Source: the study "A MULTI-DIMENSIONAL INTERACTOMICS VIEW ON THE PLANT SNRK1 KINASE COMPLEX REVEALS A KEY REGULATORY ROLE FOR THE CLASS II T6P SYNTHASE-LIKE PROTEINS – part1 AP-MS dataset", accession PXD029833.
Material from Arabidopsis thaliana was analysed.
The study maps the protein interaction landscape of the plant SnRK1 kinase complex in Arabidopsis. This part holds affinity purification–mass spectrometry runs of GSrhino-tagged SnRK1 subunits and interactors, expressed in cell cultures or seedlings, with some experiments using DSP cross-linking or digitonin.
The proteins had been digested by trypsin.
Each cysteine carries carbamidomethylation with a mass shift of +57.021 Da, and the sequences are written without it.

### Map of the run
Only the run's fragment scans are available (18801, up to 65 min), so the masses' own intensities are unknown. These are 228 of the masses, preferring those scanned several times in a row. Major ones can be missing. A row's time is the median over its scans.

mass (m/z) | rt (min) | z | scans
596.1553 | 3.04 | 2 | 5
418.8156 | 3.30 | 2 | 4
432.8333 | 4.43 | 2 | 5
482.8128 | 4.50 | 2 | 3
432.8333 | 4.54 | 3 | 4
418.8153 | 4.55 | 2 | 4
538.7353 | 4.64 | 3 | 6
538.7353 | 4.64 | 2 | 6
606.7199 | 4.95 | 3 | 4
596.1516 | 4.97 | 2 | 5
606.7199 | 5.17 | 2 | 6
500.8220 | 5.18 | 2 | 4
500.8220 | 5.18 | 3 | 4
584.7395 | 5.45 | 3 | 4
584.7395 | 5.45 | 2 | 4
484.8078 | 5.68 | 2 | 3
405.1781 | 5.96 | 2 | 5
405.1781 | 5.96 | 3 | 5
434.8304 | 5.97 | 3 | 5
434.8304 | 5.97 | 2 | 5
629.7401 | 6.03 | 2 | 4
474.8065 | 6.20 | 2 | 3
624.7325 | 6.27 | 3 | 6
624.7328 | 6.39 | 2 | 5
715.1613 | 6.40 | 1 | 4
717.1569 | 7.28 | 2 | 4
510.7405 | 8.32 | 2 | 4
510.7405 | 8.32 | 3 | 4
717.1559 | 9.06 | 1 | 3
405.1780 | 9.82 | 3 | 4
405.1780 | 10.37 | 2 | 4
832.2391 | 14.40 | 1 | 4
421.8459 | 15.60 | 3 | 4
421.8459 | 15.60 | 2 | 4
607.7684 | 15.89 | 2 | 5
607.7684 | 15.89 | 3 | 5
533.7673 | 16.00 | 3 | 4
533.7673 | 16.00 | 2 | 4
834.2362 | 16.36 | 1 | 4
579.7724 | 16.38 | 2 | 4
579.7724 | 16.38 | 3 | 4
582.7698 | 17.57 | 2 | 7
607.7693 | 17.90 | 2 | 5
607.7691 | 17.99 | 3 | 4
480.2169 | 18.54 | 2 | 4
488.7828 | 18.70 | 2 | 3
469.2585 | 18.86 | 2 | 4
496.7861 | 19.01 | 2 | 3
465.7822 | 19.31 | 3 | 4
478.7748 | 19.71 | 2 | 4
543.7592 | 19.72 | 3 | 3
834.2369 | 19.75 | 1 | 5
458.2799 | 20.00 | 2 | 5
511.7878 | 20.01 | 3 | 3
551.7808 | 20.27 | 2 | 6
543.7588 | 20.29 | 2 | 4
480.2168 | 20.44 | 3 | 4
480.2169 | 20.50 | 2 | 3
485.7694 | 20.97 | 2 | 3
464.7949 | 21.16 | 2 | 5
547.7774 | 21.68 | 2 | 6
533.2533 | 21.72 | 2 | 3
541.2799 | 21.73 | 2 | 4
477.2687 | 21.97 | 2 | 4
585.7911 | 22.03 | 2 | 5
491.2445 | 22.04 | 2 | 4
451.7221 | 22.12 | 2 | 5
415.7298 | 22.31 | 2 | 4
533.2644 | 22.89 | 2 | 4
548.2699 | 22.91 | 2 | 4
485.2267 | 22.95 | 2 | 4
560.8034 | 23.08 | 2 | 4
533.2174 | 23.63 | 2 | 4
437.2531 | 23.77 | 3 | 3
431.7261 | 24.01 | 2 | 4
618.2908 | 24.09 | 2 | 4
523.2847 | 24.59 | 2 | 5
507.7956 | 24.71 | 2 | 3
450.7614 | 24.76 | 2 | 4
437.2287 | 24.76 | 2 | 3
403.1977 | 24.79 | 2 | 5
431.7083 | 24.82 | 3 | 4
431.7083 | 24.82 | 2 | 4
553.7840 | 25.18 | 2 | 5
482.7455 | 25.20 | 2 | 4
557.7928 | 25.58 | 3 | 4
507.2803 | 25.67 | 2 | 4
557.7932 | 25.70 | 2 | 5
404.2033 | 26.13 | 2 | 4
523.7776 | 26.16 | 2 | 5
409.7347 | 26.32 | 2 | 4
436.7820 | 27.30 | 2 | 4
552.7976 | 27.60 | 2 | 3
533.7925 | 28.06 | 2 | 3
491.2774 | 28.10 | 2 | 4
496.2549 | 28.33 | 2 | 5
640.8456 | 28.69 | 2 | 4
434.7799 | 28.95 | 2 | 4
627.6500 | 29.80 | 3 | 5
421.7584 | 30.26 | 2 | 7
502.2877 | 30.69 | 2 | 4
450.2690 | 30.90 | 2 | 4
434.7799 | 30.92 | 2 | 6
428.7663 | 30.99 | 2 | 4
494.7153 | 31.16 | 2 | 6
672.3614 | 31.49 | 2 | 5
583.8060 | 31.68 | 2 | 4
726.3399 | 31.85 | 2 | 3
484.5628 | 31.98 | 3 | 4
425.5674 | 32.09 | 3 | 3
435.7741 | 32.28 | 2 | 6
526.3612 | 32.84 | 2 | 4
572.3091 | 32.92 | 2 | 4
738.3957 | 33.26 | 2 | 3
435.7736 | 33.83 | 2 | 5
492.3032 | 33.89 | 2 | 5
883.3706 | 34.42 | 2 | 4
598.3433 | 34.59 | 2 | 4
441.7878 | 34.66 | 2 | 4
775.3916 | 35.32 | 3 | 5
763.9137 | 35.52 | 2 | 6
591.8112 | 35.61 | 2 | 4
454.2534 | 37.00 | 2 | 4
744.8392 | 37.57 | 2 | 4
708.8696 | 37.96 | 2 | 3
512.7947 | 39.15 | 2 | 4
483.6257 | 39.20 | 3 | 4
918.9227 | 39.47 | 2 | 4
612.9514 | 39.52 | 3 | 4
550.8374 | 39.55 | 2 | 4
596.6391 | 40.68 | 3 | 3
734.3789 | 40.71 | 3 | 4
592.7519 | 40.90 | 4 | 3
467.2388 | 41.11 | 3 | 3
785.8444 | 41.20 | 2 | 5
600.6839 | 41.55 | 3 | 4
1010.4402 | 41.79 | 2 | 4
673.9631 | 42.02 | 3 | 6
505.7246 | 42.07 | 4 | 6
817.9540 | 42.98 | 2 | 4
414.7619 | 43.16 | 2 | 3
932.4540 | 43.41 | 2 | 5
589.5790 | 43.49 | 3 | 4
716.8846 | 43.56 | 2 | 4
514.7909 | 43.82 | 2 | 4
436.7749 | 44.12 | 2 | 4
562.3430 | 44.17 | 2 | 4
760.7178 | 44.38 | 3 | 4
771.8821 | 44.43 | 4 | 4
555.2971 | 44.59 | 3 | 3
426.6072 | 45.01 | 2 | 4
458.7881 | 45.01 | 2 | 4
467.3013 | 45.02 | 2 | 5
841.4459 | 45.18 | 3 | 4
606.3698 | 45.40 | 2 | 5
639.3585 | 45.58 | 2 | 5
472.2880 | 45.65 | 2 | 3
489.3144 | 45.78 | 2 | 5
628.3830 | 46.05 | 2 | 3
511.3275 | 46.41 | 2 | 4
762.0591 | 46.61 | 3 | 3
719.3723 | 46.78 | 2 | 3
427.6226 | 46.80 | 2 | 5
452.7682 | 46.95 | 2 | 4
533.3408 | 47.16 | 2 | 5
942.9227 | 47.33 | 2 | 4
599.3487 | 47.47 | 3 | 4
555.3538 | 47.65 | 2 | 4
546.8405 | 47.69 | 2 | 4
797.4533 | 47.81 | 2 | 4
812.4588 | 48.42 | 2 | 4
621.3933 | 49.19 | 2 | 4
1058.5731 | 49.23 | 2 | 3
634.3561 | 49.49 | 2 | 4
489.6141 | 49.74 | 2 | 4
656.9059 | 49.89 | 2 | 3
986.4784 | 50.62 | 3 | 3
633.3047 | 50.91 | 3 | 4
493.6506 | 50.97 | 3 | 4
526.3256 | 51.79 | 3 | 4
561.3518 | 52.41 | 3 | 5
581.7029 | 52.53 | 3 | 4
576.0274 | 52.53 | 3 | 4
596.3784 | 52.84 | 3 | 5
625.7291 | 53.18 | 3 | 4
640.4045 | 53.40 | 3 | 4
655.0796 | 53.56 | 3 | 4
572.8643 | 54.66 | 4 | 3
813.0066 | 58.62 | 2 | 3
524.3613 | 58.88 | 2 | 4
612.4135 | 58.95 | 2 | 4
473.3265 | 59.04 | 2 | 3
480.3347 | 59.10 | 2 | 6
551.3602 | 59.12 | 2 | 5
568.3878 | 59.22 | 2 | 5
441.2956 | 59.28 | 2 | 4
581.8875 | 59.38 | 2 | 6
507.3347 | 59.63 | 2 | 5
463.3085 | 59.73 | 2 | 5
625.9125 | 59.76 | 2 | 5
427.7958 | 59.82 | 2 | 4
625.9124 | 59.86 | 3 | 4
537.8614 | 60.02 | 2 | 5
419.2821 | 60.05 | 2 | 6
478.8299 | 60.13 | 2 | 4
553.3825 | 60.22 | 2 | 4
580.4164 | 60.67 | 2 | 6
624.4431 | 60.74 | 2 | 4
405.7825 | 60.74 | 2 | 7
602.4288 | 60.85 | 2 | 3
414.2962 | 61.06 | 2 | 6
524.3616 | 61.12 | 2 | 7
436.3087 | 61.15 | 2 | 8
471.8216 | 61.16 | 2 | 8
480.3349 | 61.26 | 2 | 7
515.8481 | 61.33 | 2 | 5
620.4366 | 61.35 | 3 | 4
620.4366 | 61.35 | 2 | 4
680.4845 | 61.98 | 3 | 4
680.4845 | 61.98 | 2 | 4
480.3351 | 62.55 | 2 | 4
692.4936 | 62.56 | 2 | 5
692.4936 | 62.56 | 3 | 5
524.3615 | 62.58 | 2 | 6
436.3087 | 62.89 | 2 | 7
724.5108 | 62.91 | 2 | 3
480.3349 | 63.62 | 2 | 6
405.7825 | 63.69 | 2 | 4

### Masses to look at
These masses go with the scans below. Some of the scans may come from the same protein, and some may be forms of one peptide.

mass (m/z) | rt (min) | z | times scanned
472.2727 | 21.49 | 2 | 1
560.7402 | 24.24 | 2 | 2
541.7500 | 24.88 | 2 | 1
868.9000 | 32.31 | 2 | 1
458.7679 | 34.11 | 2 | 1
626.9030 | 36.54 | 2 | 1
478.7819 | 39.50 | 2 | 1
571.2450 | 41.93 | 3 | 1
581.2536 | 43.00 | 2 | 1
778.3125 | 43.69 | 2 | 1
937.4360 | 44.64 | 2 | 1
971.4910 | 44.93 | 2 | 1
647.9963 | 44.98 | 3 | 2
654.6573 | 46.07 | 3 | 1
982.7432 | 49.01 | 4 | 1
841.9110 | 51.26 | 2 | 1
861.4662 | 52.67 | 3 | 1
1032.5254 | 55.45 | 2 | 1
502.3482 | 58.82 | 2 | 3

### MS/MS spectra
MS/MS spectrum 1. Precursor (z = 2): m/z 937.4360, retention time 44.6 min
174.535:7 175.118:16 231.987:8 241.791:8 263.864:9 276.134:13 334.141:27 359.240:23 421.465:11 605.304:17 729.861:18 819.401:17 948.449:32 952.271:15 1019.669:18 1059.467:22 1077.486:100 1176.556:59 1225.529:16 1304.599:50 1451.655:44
What it could be:
#1 YSTAFQVEEVDMDALR | 99%
Protein: SAM domain-containing protein (AN1_LOCUS25114, A0A654G969)
What each peak is:
174.535 7 unassigned
175.118 16 y1
231.987 8 unassigned
241.791 8 unassigned
263.864 9 unassigned
276.134 13 int FQ
334.141 27 b3-H2O
359.240 23 y3
421.465 11 unassigned
605.304 17 y5
729.861 18 unassigned
819.401 17 y7
948.449 32 y8
952.271 15 unassigned
1019.669 18 unassigned
1059.467 22 y9-H2O
1077.486 100 y9
1176.556 59 y10
1225.529 16 unassigned
1304.599 50 y11
1451.655 44 unassigned

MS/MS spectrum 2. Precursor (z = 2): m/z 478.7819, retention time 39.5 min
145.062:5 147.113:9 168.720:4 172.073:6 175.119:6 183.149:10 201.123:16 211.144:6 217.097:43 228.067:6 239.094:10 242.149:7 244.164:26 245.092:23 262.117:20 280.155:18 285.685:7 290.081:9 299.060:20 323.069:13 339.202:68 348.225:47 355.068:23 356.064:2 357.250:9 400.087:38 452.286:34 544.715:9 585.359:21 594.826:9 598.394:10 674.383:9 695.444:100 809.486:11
What it could be:
#1 FNPLQIPK | 99%
Protein: Bms1-type G domain-containing protein (AXX17_At1g06360, A0A178WK84)
What each peak is:
145.062 5 unassigned
147.113 9 y1
168.720 4 unassigned
172.073 6 unassigned
175.119 6 unassigned
183.149 10 unassigned
201.123 16 unassigned
211.144 6 unassigned
217.097 43 unassigned
228.067 6 unassigned
239.094 10 unassigned
242.149 7 unassigned
244.164 26 y2
245.092 23 b2-NH3
262.117 20 b2
280.155 18 unassigned
285.685 7 unassigned
290.081 9 unassigned
299.060 20 unassigned
323.069 13 unassigned
339.202 68 int PLQ
348.225 47 y6++
355.068 23 unassigned
356.064 2 unassigned
357.250 9 y3
400.087 38 unassigned
452.286 34 int PLQI
544.715 9 unassigned
585.359 21 unassigned
594.826 9 unassigned
598.394 10 y5
674.383 9 unassigned
695.444 100 y6
809.486 11 y7

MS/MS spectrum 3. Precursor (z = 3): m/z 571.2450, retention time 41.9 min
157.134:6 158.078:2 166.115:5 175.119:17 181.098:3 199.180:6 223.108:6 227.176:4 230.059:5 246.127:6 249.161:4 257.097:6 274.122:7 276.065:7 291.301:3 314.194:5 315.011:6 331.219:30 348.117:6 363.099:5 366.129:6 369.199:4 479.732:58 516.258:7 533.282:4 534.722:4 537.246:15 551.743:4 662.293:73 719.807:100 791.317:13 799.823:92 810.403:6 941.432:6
What it could be:
#1 LCDSYDMFFSDRR | 99%
Protein: Ribosomal protein L1p/L10e family (C24_LOCUS10609, A0A5S9X6F2)
What each peak is:
157.134 6 unassigned
158.078 2 unassigned
166.115 5 y2++
175.119 17 y1
181.098 3 unassigned
199.180 6 unassigned
223.108 6 unassigned
227.176 4 unassigned
230.059 5 unassigned
246.127 6 a2
249.161 4 unassigned
257.097 6 unassigned
274.122 7 b2
276.065 7 int CD
291.301 3 unassigned
314.194 5 y2-NH3
315.011 6 unassigned
331.219 30 y2
348.117 6 int DSY-H2O
363.099 5 int CDS
366.129 6 int DSY
369.199 4 unassigned
479.732 58 y7++
516.258 7 y4-NH3
533.282 4 y4
534.722 4 unassigned
537.246 15 y8++
551.743 4 unassigned
662.293 73 y10++
719.807 100 y11++
791.317 13 unassigned
799.823 92 y12++
810.403 6 unassigned
941.432 6 y7-NH3

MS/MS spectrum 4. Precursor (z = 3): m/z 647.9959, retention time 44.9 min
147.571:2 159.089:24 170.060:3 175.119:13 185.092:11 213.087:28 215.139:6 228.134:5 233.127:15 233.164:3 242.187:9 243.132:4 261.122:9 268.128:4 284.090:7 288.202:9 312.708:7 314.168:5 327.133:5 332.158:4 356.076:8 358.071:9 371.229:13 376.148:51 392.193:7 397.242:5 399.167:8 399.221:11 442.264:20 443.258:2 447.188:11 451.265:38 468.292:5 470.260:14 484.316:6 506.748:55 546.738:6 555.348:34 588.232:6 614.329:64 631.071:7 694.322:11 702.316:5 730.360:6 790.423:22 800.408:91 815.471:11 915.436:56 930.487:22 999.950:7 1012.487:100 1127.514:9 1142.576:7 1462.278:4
What it could be:
#1 LKELAPYDPDWYYIR | 99%
Protein: Small ribosomal subunit protein eS19z (RPS19A, Q9SGA6) (or a close relative)
What each peak is:
147.571 2 unassigned
159.089 24 unassigned
170.060 3 unassigned
175.119 13 y1
185.092 11 int DP-CO
213.087 28 int DP
215.139 6 int EL-CO
228.134 5 unassigned
233.127 15 int PY-CO
233.164 3 unassigned
242.187 9 b2
243.132 4 int EL
261.122 9 int PY
268.128 4 unassigned
284.090 7 unassigned
288.202 9 y2
312.708 7 unassigned
314.168 5 unassigned
327.133 5 int YY
332.158 4 int APY
356.076 8 unassigned
358.071 9 unassigned
371.229 13 b3
376.148 51 int PYD
392.193 7 y5-NH3++
397.242 5 unassigned
399.167 8 int PDW
399.221 11 unassigned
442.264 20 int KELA
443.258 2 unassigned
447.188 11 int APYD
451.265 38 y3
468.292 5 unassigned
470.260 14 unassigned
484.316 6 b4
506.748 55 y7++
546.738 6 unassigned
555.348 34 b5
588.232 6 int PYDPD
614.329 64 y4
631.071 7 unassigned
694.322 11 y10++
702.316 5 unassigned
730.360 6 unassigned
790.423 22 unassigned
800.408 91 y5
815.471 11 b7
915.436 56 y6
930.487 22 b8
999.950 7 unassigned
1012.487 100 y7
1127.514 9 y8
1142.576 7 b10
1462.278 4 unassigned

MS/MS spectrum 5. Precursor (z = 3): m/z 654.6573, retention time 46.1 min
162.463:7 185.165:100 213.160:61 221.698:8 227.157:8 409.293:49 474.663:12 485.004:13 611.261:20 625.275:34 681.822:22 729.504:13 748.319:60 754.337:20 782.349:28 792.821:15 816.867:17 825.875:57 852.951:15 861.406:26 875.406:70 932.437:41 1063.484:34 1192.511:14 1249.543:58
What it could be:
#1 VIVSGGSIGEMALHFCER | 99%
Protein: T-complex protein 1 subunit theta (CCT8, Q94K05)
What each peak is:
162.463 7 unassigned
185.165 100 a2
213.160 61 b2
221.698 8 unassigned
227.157 8 unassigned
409.293 49 unassigned
474.663 12 unassigned
485.004 13 unassigned
611.261 20 y4
625.275 34 y10++
681.822 22 y11++
729.504 13 unassigned
748.319 60 y5
754.337 20 unassigned
782.349 28 y14++
792.821 15 unassigned
816.867 17 y15-H2O++
825.875 57 y15++
852.951 15 unassigned
861.406 26 y6
875.406 70 y16++
932.437 41 y7
1063.484 34 y8
1192.511 14 y9
1249.543 58 y10

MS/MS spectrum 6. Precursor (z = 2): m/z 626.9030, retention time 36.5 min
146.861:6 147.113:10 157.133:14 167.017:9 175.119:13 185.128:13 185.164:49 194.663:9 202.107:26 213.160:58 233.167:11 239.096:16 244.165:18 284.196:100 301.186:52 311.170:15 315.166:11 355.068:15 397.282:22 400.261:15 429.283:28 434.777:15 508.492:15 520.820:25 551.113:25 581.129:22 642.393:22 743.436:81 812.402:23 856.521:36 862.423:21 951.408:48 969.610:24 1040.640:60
What it could be:
#1 LVALITNVKPGK | 99%
Protein: tRNA-binding domain-containing protein (AXX17_At2g37780, A0A178W0Z8)
What each peak is:
146.861 6 unassigned
147.113 10 y1
157.133 14 int AL-CO
167.017 9 unassigned
175.119 13 unassigned
185.128 13 int AL
185.164 49 a2
194.663 9 unassigned
202.107 26 unassigned
213.160 58 b2
233.167 11 unassigned
239.096 16 unassigned
244.165 18 unassigned
284.196 100 b3
301.186 52 y3
311.170 15 unassigned
315.166 11 int TNV
355.068 15 unassigned
397.282 22 b4
400.261 15 unassigned
429.283 28 y4
434.777 15 unassigned
508.492 15 unassigned
520.820 25 y10++
551.113 25 unassigned
581.129 22 unassigned
642.393 22 y6
743.436 81 y7
812.402 23 unassigned
856.521 36 y8
862.423 21 unassigned
951.408 48 unassigned
969.610 24 y9
1040.640 60 y10

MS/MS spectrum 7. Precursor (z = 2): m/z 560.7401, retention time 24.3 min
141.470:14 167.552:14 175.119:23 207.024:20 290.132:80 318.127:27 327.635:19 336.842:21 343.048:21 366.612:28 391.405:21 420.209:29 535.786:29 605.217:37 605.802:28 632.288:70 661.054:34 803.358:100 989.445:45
What it could be:
#1 MWGNPDSGEK | 90%
Protein: ATP-dependent RNA helicase (C24_LOCUS5143, A0A5S9WRL9)
What each peak is:
141.470 14 unassigned
167.552 14 unassigned
175.119 23 unassigned
207.024 20 unassigned
290.132 80 a2
318.127 27 b2
327.635 19 unassigned
336.842 21 unassigned
343.048 21 unassigned
366.612 28 unassigned
391.405 21 unassigned
420.209 29 y4
535.786 29 unassigned
605.217 37 unassigned
605.802 28 unassigned
632.288 70 y6
661.054 34 unassigned
803.358 100 y8
989.445 45 unassigned

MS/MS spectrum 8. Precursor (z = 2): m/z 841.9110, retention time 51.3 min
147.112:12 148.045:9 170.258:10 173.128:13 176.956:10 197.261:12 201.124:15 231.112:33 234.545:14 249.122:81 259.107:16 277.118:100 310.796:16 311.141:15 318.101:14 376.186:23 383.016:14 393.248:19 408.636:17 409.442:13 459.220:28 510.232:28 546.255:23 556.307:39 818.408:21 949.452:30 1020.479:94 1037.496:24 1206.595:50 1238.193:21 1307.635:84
What it could be:
#1 EFVTSVAMFDYFVK | 99%
Protein: Protein EMBRYO DEFECTIVE 514 (EMB514, Q8L557)
What each peak is:
147.112 12 y1
148.045 9 unassigned
170.258 10 unassigned
173.128 13 int VT-CO
176.956 10 unassigned
197.261 12 unassigned
201.124 15 int VT
231.112 33 unassigned
234.545 14 unassigned
249.122 81 a2
259.107 16 b2-H2O
277.118 100 b2
310.796 16 unassigned
311.141 15 int YF
318.101 14 unassigned
376.186 23 b3
383.016 14 unassigned
393.248 19 y3
408.636 17 unassigned
409.442 13 unassigned
459.220 28 b4-H2O
510.232 28 unassigned
546.255 23 b5-H2O
556.307 39 y4
818.408 21 y6
949.452 30 y7
1020.479 94 y8
1037.496 24 unassigned
1206.595 50 y10
1238.193 21 unassigned
1307.635 84 y11

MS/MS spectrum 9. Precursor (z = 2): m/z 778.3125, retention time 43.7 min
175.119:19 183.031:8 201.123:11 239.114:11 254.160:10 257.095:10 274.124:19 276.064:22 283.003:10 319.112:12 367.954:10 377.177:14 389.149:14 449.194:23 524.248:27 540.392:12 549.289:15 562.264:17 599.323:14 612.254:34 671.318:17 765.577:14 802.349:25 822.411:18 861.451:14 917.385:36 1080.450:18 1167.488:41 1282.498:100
Relative to scan 3, this peptide measures about 156.10 Da lighter. The peaks in common include that scan's b2 and y1. Shifted by that mass: that scan's y4 to 377.18 (y3 here).
What it could be:
#1 LCDSYDMFFSDR | 99%
Protein: Ribosomal protein L1p/L10e family (C24_LOCUS10609, A0A5S9X6F2)
What each peak is:
175.119 19 y1
183.031 8 unassigned
201.123 11 unassigned
239.114 11 unassigned
254.160 10 unassigned
257.095 10 unassigned
274.124 19 b2
276.064 22 int CD
283.003 10 unassigned
319.112 12 unassigned
367.954 10 unassigned
377.177 14 y3
389.149 14 b3
449.194 23 unassigned
524.248 27 y4
540.392 12 unassigned
549.289 15 unassigned
562.264 17 unassigned
599.323 14 unassigned
612.254 34 unassigned
671.318 17 y5
765.577 14 unassigned
802.349 25 y6
822.411 18 unassigned
861.451 14 unassigned
917.385 36 y7
1080.450 18 y8
1167.488 41 y9
1282.498 100 y10

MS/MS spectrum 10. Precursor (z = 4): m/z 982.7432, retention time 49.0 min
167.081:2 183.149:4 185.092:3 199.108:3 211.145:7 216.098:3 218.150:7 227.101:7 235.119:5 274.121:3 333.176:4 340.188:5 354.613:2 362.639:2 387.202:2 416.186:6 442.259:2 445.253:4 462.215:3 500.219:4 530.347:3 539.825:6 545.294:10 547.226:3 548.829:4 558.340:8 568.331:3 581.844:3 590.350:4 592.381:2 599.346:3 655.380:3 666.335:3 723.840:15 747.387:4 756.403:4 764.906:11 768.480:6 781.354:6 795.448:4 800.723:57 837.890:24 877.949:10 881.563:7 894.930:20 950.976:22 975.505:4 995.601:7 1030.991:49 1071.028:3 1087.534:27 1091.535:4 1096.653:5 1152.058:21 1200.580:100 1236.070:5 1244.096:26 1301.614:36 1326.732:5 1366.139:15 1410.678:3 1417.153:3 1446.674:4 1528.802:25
What it could be:
#1 IPLPHPLINTTEDSPELCLIIDDRPESGLTEEDAK | 99%
Protein: Ribosomal protein L1p/L10e family (C24_LOCUS10609, A0A5S9X6F2)
What each peak is:
167.081 2 int SP-H2O
183.149 4 a2
185.092 3 int SP
199.108 3 int PE-CO
211.145 7 b2
216.098 3 int NT
218.150 7 y2
227.101 7 int PE
235.119 5 int PH
274.121 3 int LC
333.176 4 y3
340.188 5 int PEL
354.613 2 unassigned
362.639 2 unassigned
387.202 2 unassigned
416.186 6 unassigned
442.259 2 unassigned
445.253 4 int PLPH
462.215 3 y4
500.219 4 int PELC
530.347 3 a5
539.825 6 b10-H2O++
545.294 10 unassigned
547.226 3 unassigned
548.829 4 b10++
558.340 8 b5
568.331 3 unassigned
581.844 3 unassigned
590.350 4 b11-H2O++
592.381 2 unassigned
599.346 3 b11++
655.380 3 b6
666.335 3 y12++
723.840 15 y13++
747.387 4 unassigned
756.403 4 b14-NH3++
764.906 11 b14++
768.480 6 b7
781.354 6 y14++
795.448 4 unassigned
800.723 57 y21+++
837.890 24 y15++
877.949 10 b16++
881.563 7 b8
894.930 20 unassigned
950.976 22 y17++
975.505 4 unassigned
995.601 7 b9
1030.991 49 y18++
1071.028 3 unassigned
1087.534 27 y19++
1091.535 4 unassigned
1096.653 5 b10
1152.058 21 y20++
1200.580 100 y21++
1236.070 5 unassigned
1244.096 26 y22++
1301.614 36 y23++
1326.732 5 b12
1366.139 15 y24++
1410.678 3 unassigned
1417.153 3 unassigned
1446.674 4 y13
1528.802 25 b14

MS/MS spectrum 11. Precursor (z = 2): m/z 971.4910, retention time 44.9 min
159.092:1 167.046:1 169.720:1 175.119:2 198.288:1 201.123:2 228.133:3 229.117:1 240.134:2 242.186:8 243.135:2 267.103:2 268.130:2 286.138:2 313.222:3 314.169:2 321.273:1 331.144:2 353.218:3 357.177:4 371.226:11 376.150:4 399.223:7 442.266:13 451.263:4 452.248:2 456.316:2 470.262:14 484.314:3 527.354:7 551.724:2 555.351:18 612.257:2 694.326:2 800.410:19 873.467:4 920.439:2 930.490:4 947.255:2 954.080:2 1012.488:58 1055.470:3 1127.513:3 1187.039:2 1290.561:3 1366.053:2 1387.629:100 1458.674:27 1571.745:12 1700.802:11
The same neutral mass as scan 4, at another charge and at about the same time. Recurring here: that scan's b5, b8, y1, y3, y5, y7, y8 and y10++.
What it could be:
#1 LKELAPYDPDWYYIR | 99%
Protein: Small ribosomal subunit protein eS19z (RPS19A, Q9SGA6) (or a close relative)
What each peak is:
159.092 1 imm. W
167.046 1 unassigned
169.720 1 unassigned
175.119 2 y1
198.288 1 unassigned
201.123 2 unassigned
228.133 3 unassigned
229.117 1 unassigned
240.134 2 unassigned
242.186 8 b2
243.135 2 int EL
267.103 2 unassigned
268.130 2 unassigned
286.138 2 unassigned
313.222 3 unassigned
314.169 2 int ELA
321.273 1 unassigned
331.144 2 unassigned
353.218 3 b3-H2O
357.177 4 unassigned
371.226 11 b3
376.150 4 int PYD
399.223 7 unassigned
442.266 13 int KELA
451.263 4 y3
452.248 2 unassigned
456.316 2 a4
470.262 14 unassigned
484.314 3 b4
527.354 7 a5
551.724 2 unassigned
555.351 18 b5
612.257 2 unassigned
694.326 2 y10++
800.410 19 y5
873.467 4 unassigned
920.439 2 unassigned
930.490 4 b8
947.255 2 unassigned
954.080 2 unassigned
1012.488 58 y7
1055.470 3 unassigned
1127.513 3 y8
1187.039 2 unassigned
1290.561 3 y9
1366.053 2 unassigned
1387.629 100 y10
1458.674 27 y11
1571.745 12 y12
1700.802 11 y13

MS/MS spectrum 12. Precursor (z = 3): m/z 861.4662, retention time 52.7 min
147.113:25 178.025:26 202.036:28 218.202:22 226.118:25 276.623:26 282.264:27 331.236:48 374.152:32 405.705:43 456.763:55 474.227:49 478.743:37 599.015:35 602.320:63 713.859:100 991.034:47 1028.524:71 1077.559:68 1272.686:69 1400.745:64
What it could be:
#1 SRTEKPQLLEEDGFFYLVVALK | 90%
Protein: Ribosomal protein L1p/L10e family (C24_LOCUS10609, A0A5S9X6F2)
What each peak is:
147.113 25 y1
178.025 26 unassigned
202.036 28 unassigned
218.202 22 unassigned
226.118 25 int PQ
276.623 26 unassigned
282.264 27 unassigned
331.236 48 y3
374.152 32 unassigned
405.705 43 b7-NH3++
456.763 55 unassigned
474.227 49 b4
478.743 37 unassigned
599.015 35 unassigned
602.320 63 b5
713.859 100 b12++
991.034 47 y17++
1028.524 71 unassigned
1077.559 68 unassigned
1272.686 69 unassigned
1400.745 64 y12

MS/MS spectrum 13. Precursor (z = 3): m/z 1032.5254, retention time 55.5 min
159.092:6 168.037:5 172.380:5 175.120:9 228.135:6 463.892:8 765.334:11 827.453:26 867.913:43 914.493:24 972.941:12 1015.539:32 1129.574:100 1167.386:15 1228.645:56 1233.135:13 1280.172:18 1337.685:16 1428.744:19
What it could be:
#1 VGTYDTQLVEHFFQSLVNTSGMTLHIR isolated at M+2 | 85%
Protein: Imidazoleglycerol-phosphate dehydratase 1, chloroplastic (HISN5A, P34047) (or a close relative)
What each peak is:
159.092 6 unassigned
168.037 5 unassigned
172.380 5 unassigned
175.120 9 y1
228.135 6 unassigned
463.892 8 unassigned
765.334 11 b7
827.453 26 y7
867.913 43 b15-H2O++
914.493 24 y8
972.941 12 unassigned
1015.539 32 y9
1129.574 100 y10
1167.386 15 unassigned
1228.645 56 y11
1233.135 13 unassigned
1280.172 18 unassigned
1337.685 16 unassigned
1428.744 19 y13

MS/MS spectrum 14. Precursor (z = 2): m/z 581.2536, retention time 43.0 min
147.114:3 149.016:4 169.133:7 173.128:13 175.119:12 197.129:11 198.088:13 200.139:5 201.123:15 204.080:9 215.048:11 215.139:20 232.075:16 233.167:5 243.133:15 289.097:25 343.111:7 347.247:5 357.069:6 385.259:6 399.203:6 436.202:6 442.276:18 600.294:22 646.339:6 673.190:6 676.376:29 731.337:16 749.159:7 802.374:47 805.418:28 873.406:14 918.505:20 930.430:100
What it could be:
#1 ACGAAMFFMR | 99%
Protein: Ribosomal protein L1p/L10e family (C24_LOCUS10609, A0A5S9X6F2)
What each peak is:
147.114 3 unassigned
149.016 4 unassigned
169.133 7 unassigned
173.128 13 unassigned
175.119 12 y1
197.129 11 unassigned
198.088 13 unassigned
200.139 5 unassigned
201.123 15 unassigned
204.080 9 a2
215.048 11 unassigned
215.139 20 unassigned
232.075 16 b2
233.167 5 unassigned
243.133 15 unassigned
289.097 25 b3
343.111 7 unassigned
347.247 5 unassigned
357.069 6 unassigned
385.259 6 unassigned
399.203 6 unassigned
436.202 6 y3-NH3
442.276 18 unassigned
600.294 22 y4
646.339 6 unassigned
673.190 6 unassigned
676.376 29 unassigned
731.337 16 y5
749.159 7 unassigned
802.374 47 y6
805.418 28 unassigned
873.406 14 y7
918.505 20 unassigned
930.430 100 y8

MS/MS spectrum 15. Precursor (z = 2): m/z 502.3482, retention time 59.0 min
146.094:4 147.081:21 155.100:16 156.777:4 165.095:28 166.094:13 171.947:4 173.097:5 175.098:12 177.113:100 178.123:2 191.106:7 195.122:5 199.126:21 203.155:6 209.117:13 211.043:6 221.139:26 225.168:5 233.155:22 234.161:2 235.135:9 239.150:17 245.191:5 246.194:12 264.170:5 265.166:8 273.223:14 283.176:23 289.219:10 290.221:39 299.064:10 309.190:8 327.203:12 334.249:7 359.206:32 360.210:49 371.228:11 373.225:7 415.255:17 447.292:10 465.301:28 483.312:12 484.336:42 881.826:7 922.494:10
What it could be: unassigned

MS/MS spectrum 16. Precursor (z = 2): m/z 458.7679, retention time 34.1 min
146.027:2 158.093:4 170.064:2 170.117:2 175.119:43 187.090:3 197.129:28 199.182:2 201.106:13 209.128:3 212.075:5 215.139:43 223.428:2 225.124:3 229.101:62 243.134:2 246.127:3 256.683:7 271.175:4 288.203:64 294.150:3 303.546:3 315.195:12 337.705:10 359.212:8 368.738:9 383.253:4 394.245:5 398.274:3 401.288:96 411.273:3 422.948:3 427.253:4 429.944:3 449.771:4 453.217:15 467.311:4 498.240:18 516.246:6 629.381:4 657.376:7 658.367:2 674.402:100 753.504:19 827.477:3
What it could be: unknown

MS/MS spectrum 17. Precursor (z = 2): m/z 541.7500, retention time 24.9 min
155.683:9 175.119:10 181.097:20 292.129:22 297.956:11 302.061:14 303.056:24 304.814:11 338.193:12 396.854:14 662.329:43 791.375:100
What it could be:
#1 YQEAVDAMR | 90%
Protein: Nuclear-pore anchor (NUA, A4GSN8)
What each peak is:
155.683 9 unassigned
175.119 10 y1
181.097 20 unassigned
292.129 22 b2
297.956 11 unassigned
302.061 14 unassigned
303.056 24 unassigned
304.814 11 unassigned
338.193 12 unassigned
396.854 14 unassigned
662.329 43 y6
791.375 100 y7

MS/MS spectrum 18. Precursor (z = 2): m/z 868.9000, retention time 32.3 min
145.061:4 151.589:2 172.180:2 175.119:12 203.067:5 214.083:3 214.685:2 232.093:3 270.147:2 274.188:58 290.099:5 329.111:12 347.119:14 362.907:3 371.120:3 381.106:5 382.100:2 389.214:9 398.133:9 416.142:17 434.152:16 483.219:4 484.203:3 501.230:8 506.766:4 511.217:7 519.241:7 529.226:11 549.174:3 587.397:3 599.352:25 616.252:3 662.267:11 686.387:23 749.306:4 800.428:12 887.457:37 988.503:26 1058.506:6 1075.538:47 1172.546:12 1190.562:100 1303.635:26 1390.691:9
What it could be:
#1 SGSDSIDSTSNSPIDVR | 99%
Protein: ATP-dependent RNA helicase (C24_LOCUS5143, A0A5S9WRL9)
What each peak is:
145.061 4 b2
151.589 2 unassigned
172.180 2 unassigned
175.119 12 y1
203.067 5 int SD
214.083 3 b3-H2O
214.685 2 unassigned
232.093 3 b3
270.147 2 unassigned
274.188 58 y2
290.099 5 int SDS
329.111 12 b4-H2O
347.119 14 b4
362.907 3 unassigned
371.120 3 unassigned
381.106 5 unassigned
382.100 2 unassigned
389.214 9 y3
398.133 9 unassigned
416.142 17 b5-H2O
434.152 16 b5
483.219 4 unassigned
484.203 3 unassigned
501.230 8 unassigned
506.766 4 unassigned
511.217 7 unassigned
519.241 7 unassigned
529.226 11 b6-H2O
549.174 3 unassigned
587.397 3 unassigned
599.352 25 y5
616.252 3 unassigned
662.267 11 b7
686.387 23 y6
749.306 4 unassigned
800.428 12 y7
887.457 37 y8
988.503 26 y9
1058.506 6 y10-NH3
1075.538 47 y10
1172.546 12 y11-H2O
1190.562 100 y11
1303.635 26 y12
1390.691 9 y13

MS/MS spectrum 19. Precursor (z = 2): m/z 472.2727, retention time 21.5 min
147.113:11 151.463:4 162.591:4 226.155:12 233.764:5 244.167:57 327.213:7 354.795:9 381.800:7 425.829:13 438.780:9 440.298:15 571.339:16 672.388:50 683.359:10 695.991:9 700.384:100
What it could be:
#1 RAVIMEPK | 99%
Protein: Bms1-type G domain-containing protein (AXX17_At1g06360, A0A178WK84)
What each peak is:
147.113 11 y1
151.463 4 unassigned
162.591 4 unassigned
226.155 12 y2-H2O
233.764 5 unassigned
244.167 57 y2
327.213 7 b3
354.795 9 unassigned
381.800 7 unassigned
425.829 13 unassigned
438.780 9 unassigned
440.298 15 b4
571.339 16 b5
672.388 50 a6
683.359 10 b6-NH3
695.991 9 unassigned
700.384 100 b6

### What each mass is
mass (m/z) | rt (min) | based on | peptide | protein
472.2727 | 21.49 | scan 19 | RAVIMEPK | Bms1-type G domain-containing protein (A0A178WK84)
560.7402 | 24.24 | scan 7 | MWGNPDSGEK | ATP-dependent RNA helicase (A0A5S9WRL9)
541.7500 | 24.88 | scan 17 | YQEAVDAMR | NUA
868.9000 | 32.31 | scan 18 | SGSDSIDSTSNSPIDVR | ATP-dependent RNA helicase (A0A5S9WRL9)
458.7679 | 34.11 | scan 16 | not assigned | -
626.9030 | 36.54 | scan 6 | LVALITNVKPGK | tRNA-binding domain-containing protein (A0A178W0Z8)
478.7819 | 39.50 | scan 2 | FNPLQIPK | Bms1-type G domain-containing protein (A0A178WK84)
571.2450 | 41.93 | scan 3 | LCDSYDMFFSDRR | Ribosomal protein L1p/L10e family (A0A5S9X6F2)
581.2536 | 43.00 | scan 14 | ACGAAMFFMR | Ribosomal protein L1p/L10e family (A0A5S9X6F2)
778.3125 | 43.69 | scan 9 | LCDSYDMFFSDR | Ribosomal protein L1p/L10e family (A0A5S9X6F2)
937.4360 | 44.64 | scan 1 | YSTAFQVEEVDMDALR | SAM domain-containing protein (A0A654G969)
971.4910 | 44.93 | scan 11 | LKELAPYDPDWYYIR | RPS19A (or a close relative)
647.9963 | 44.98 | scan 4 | LKELAPYDPDWYYIR | RPS19A (or a close relative)
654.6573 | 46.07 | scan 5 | VIVSGGSIGEMALHFCER | CCT8
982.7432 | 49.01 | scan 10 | IPLPHPLINTTEDSPELCLIIDDRPESGLTEEDAK | Ribosomal protein L1p/L10e family (A0A5S9X6F2)
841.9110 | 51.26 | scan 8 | EFVTSVAMFDYFVK | EMB514
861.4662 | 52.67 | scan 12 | SRTEKPQLLEEDGFFYLVVALK | Ribosomal protein L1p/L10e family (A0A5S9X6F2)
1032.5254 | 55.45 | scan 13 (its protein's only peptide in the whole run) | VGTYDTQLVEHFFQSLVNTSGMTLHIR isolated at M+2 | HISN5A (or a close relative) (rests on one peptide)
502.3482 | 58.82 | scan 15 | probably a PEG-type polymer or detergent, one of a series with steps of C2H4O | -

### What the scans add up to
- Scans 2 and 19: 2 peptides of Bms1-type G domain-containing protein (AXX17_At1g06360, A0A178WK84). These scans cover residues 1063-1070 and 1097-1104 of its 1175 residues.
- Scans 3, 9, 10, 12 and 14: 5 peptides of Ribosomal protein L1p/L10e family (C24_LOCUS10609, A0A5S9X6F2). These scans cover residues 24-45, 58-92, 124-136 and 173-182 of its 372 residues.
- Scans 7 and 18: 2 peptides of ATP-dependent RNA helicase (C24_LOCUS5143, A0A5S9WRL9). These scans cover residues 77-86 and 135-151 of its 798 residues.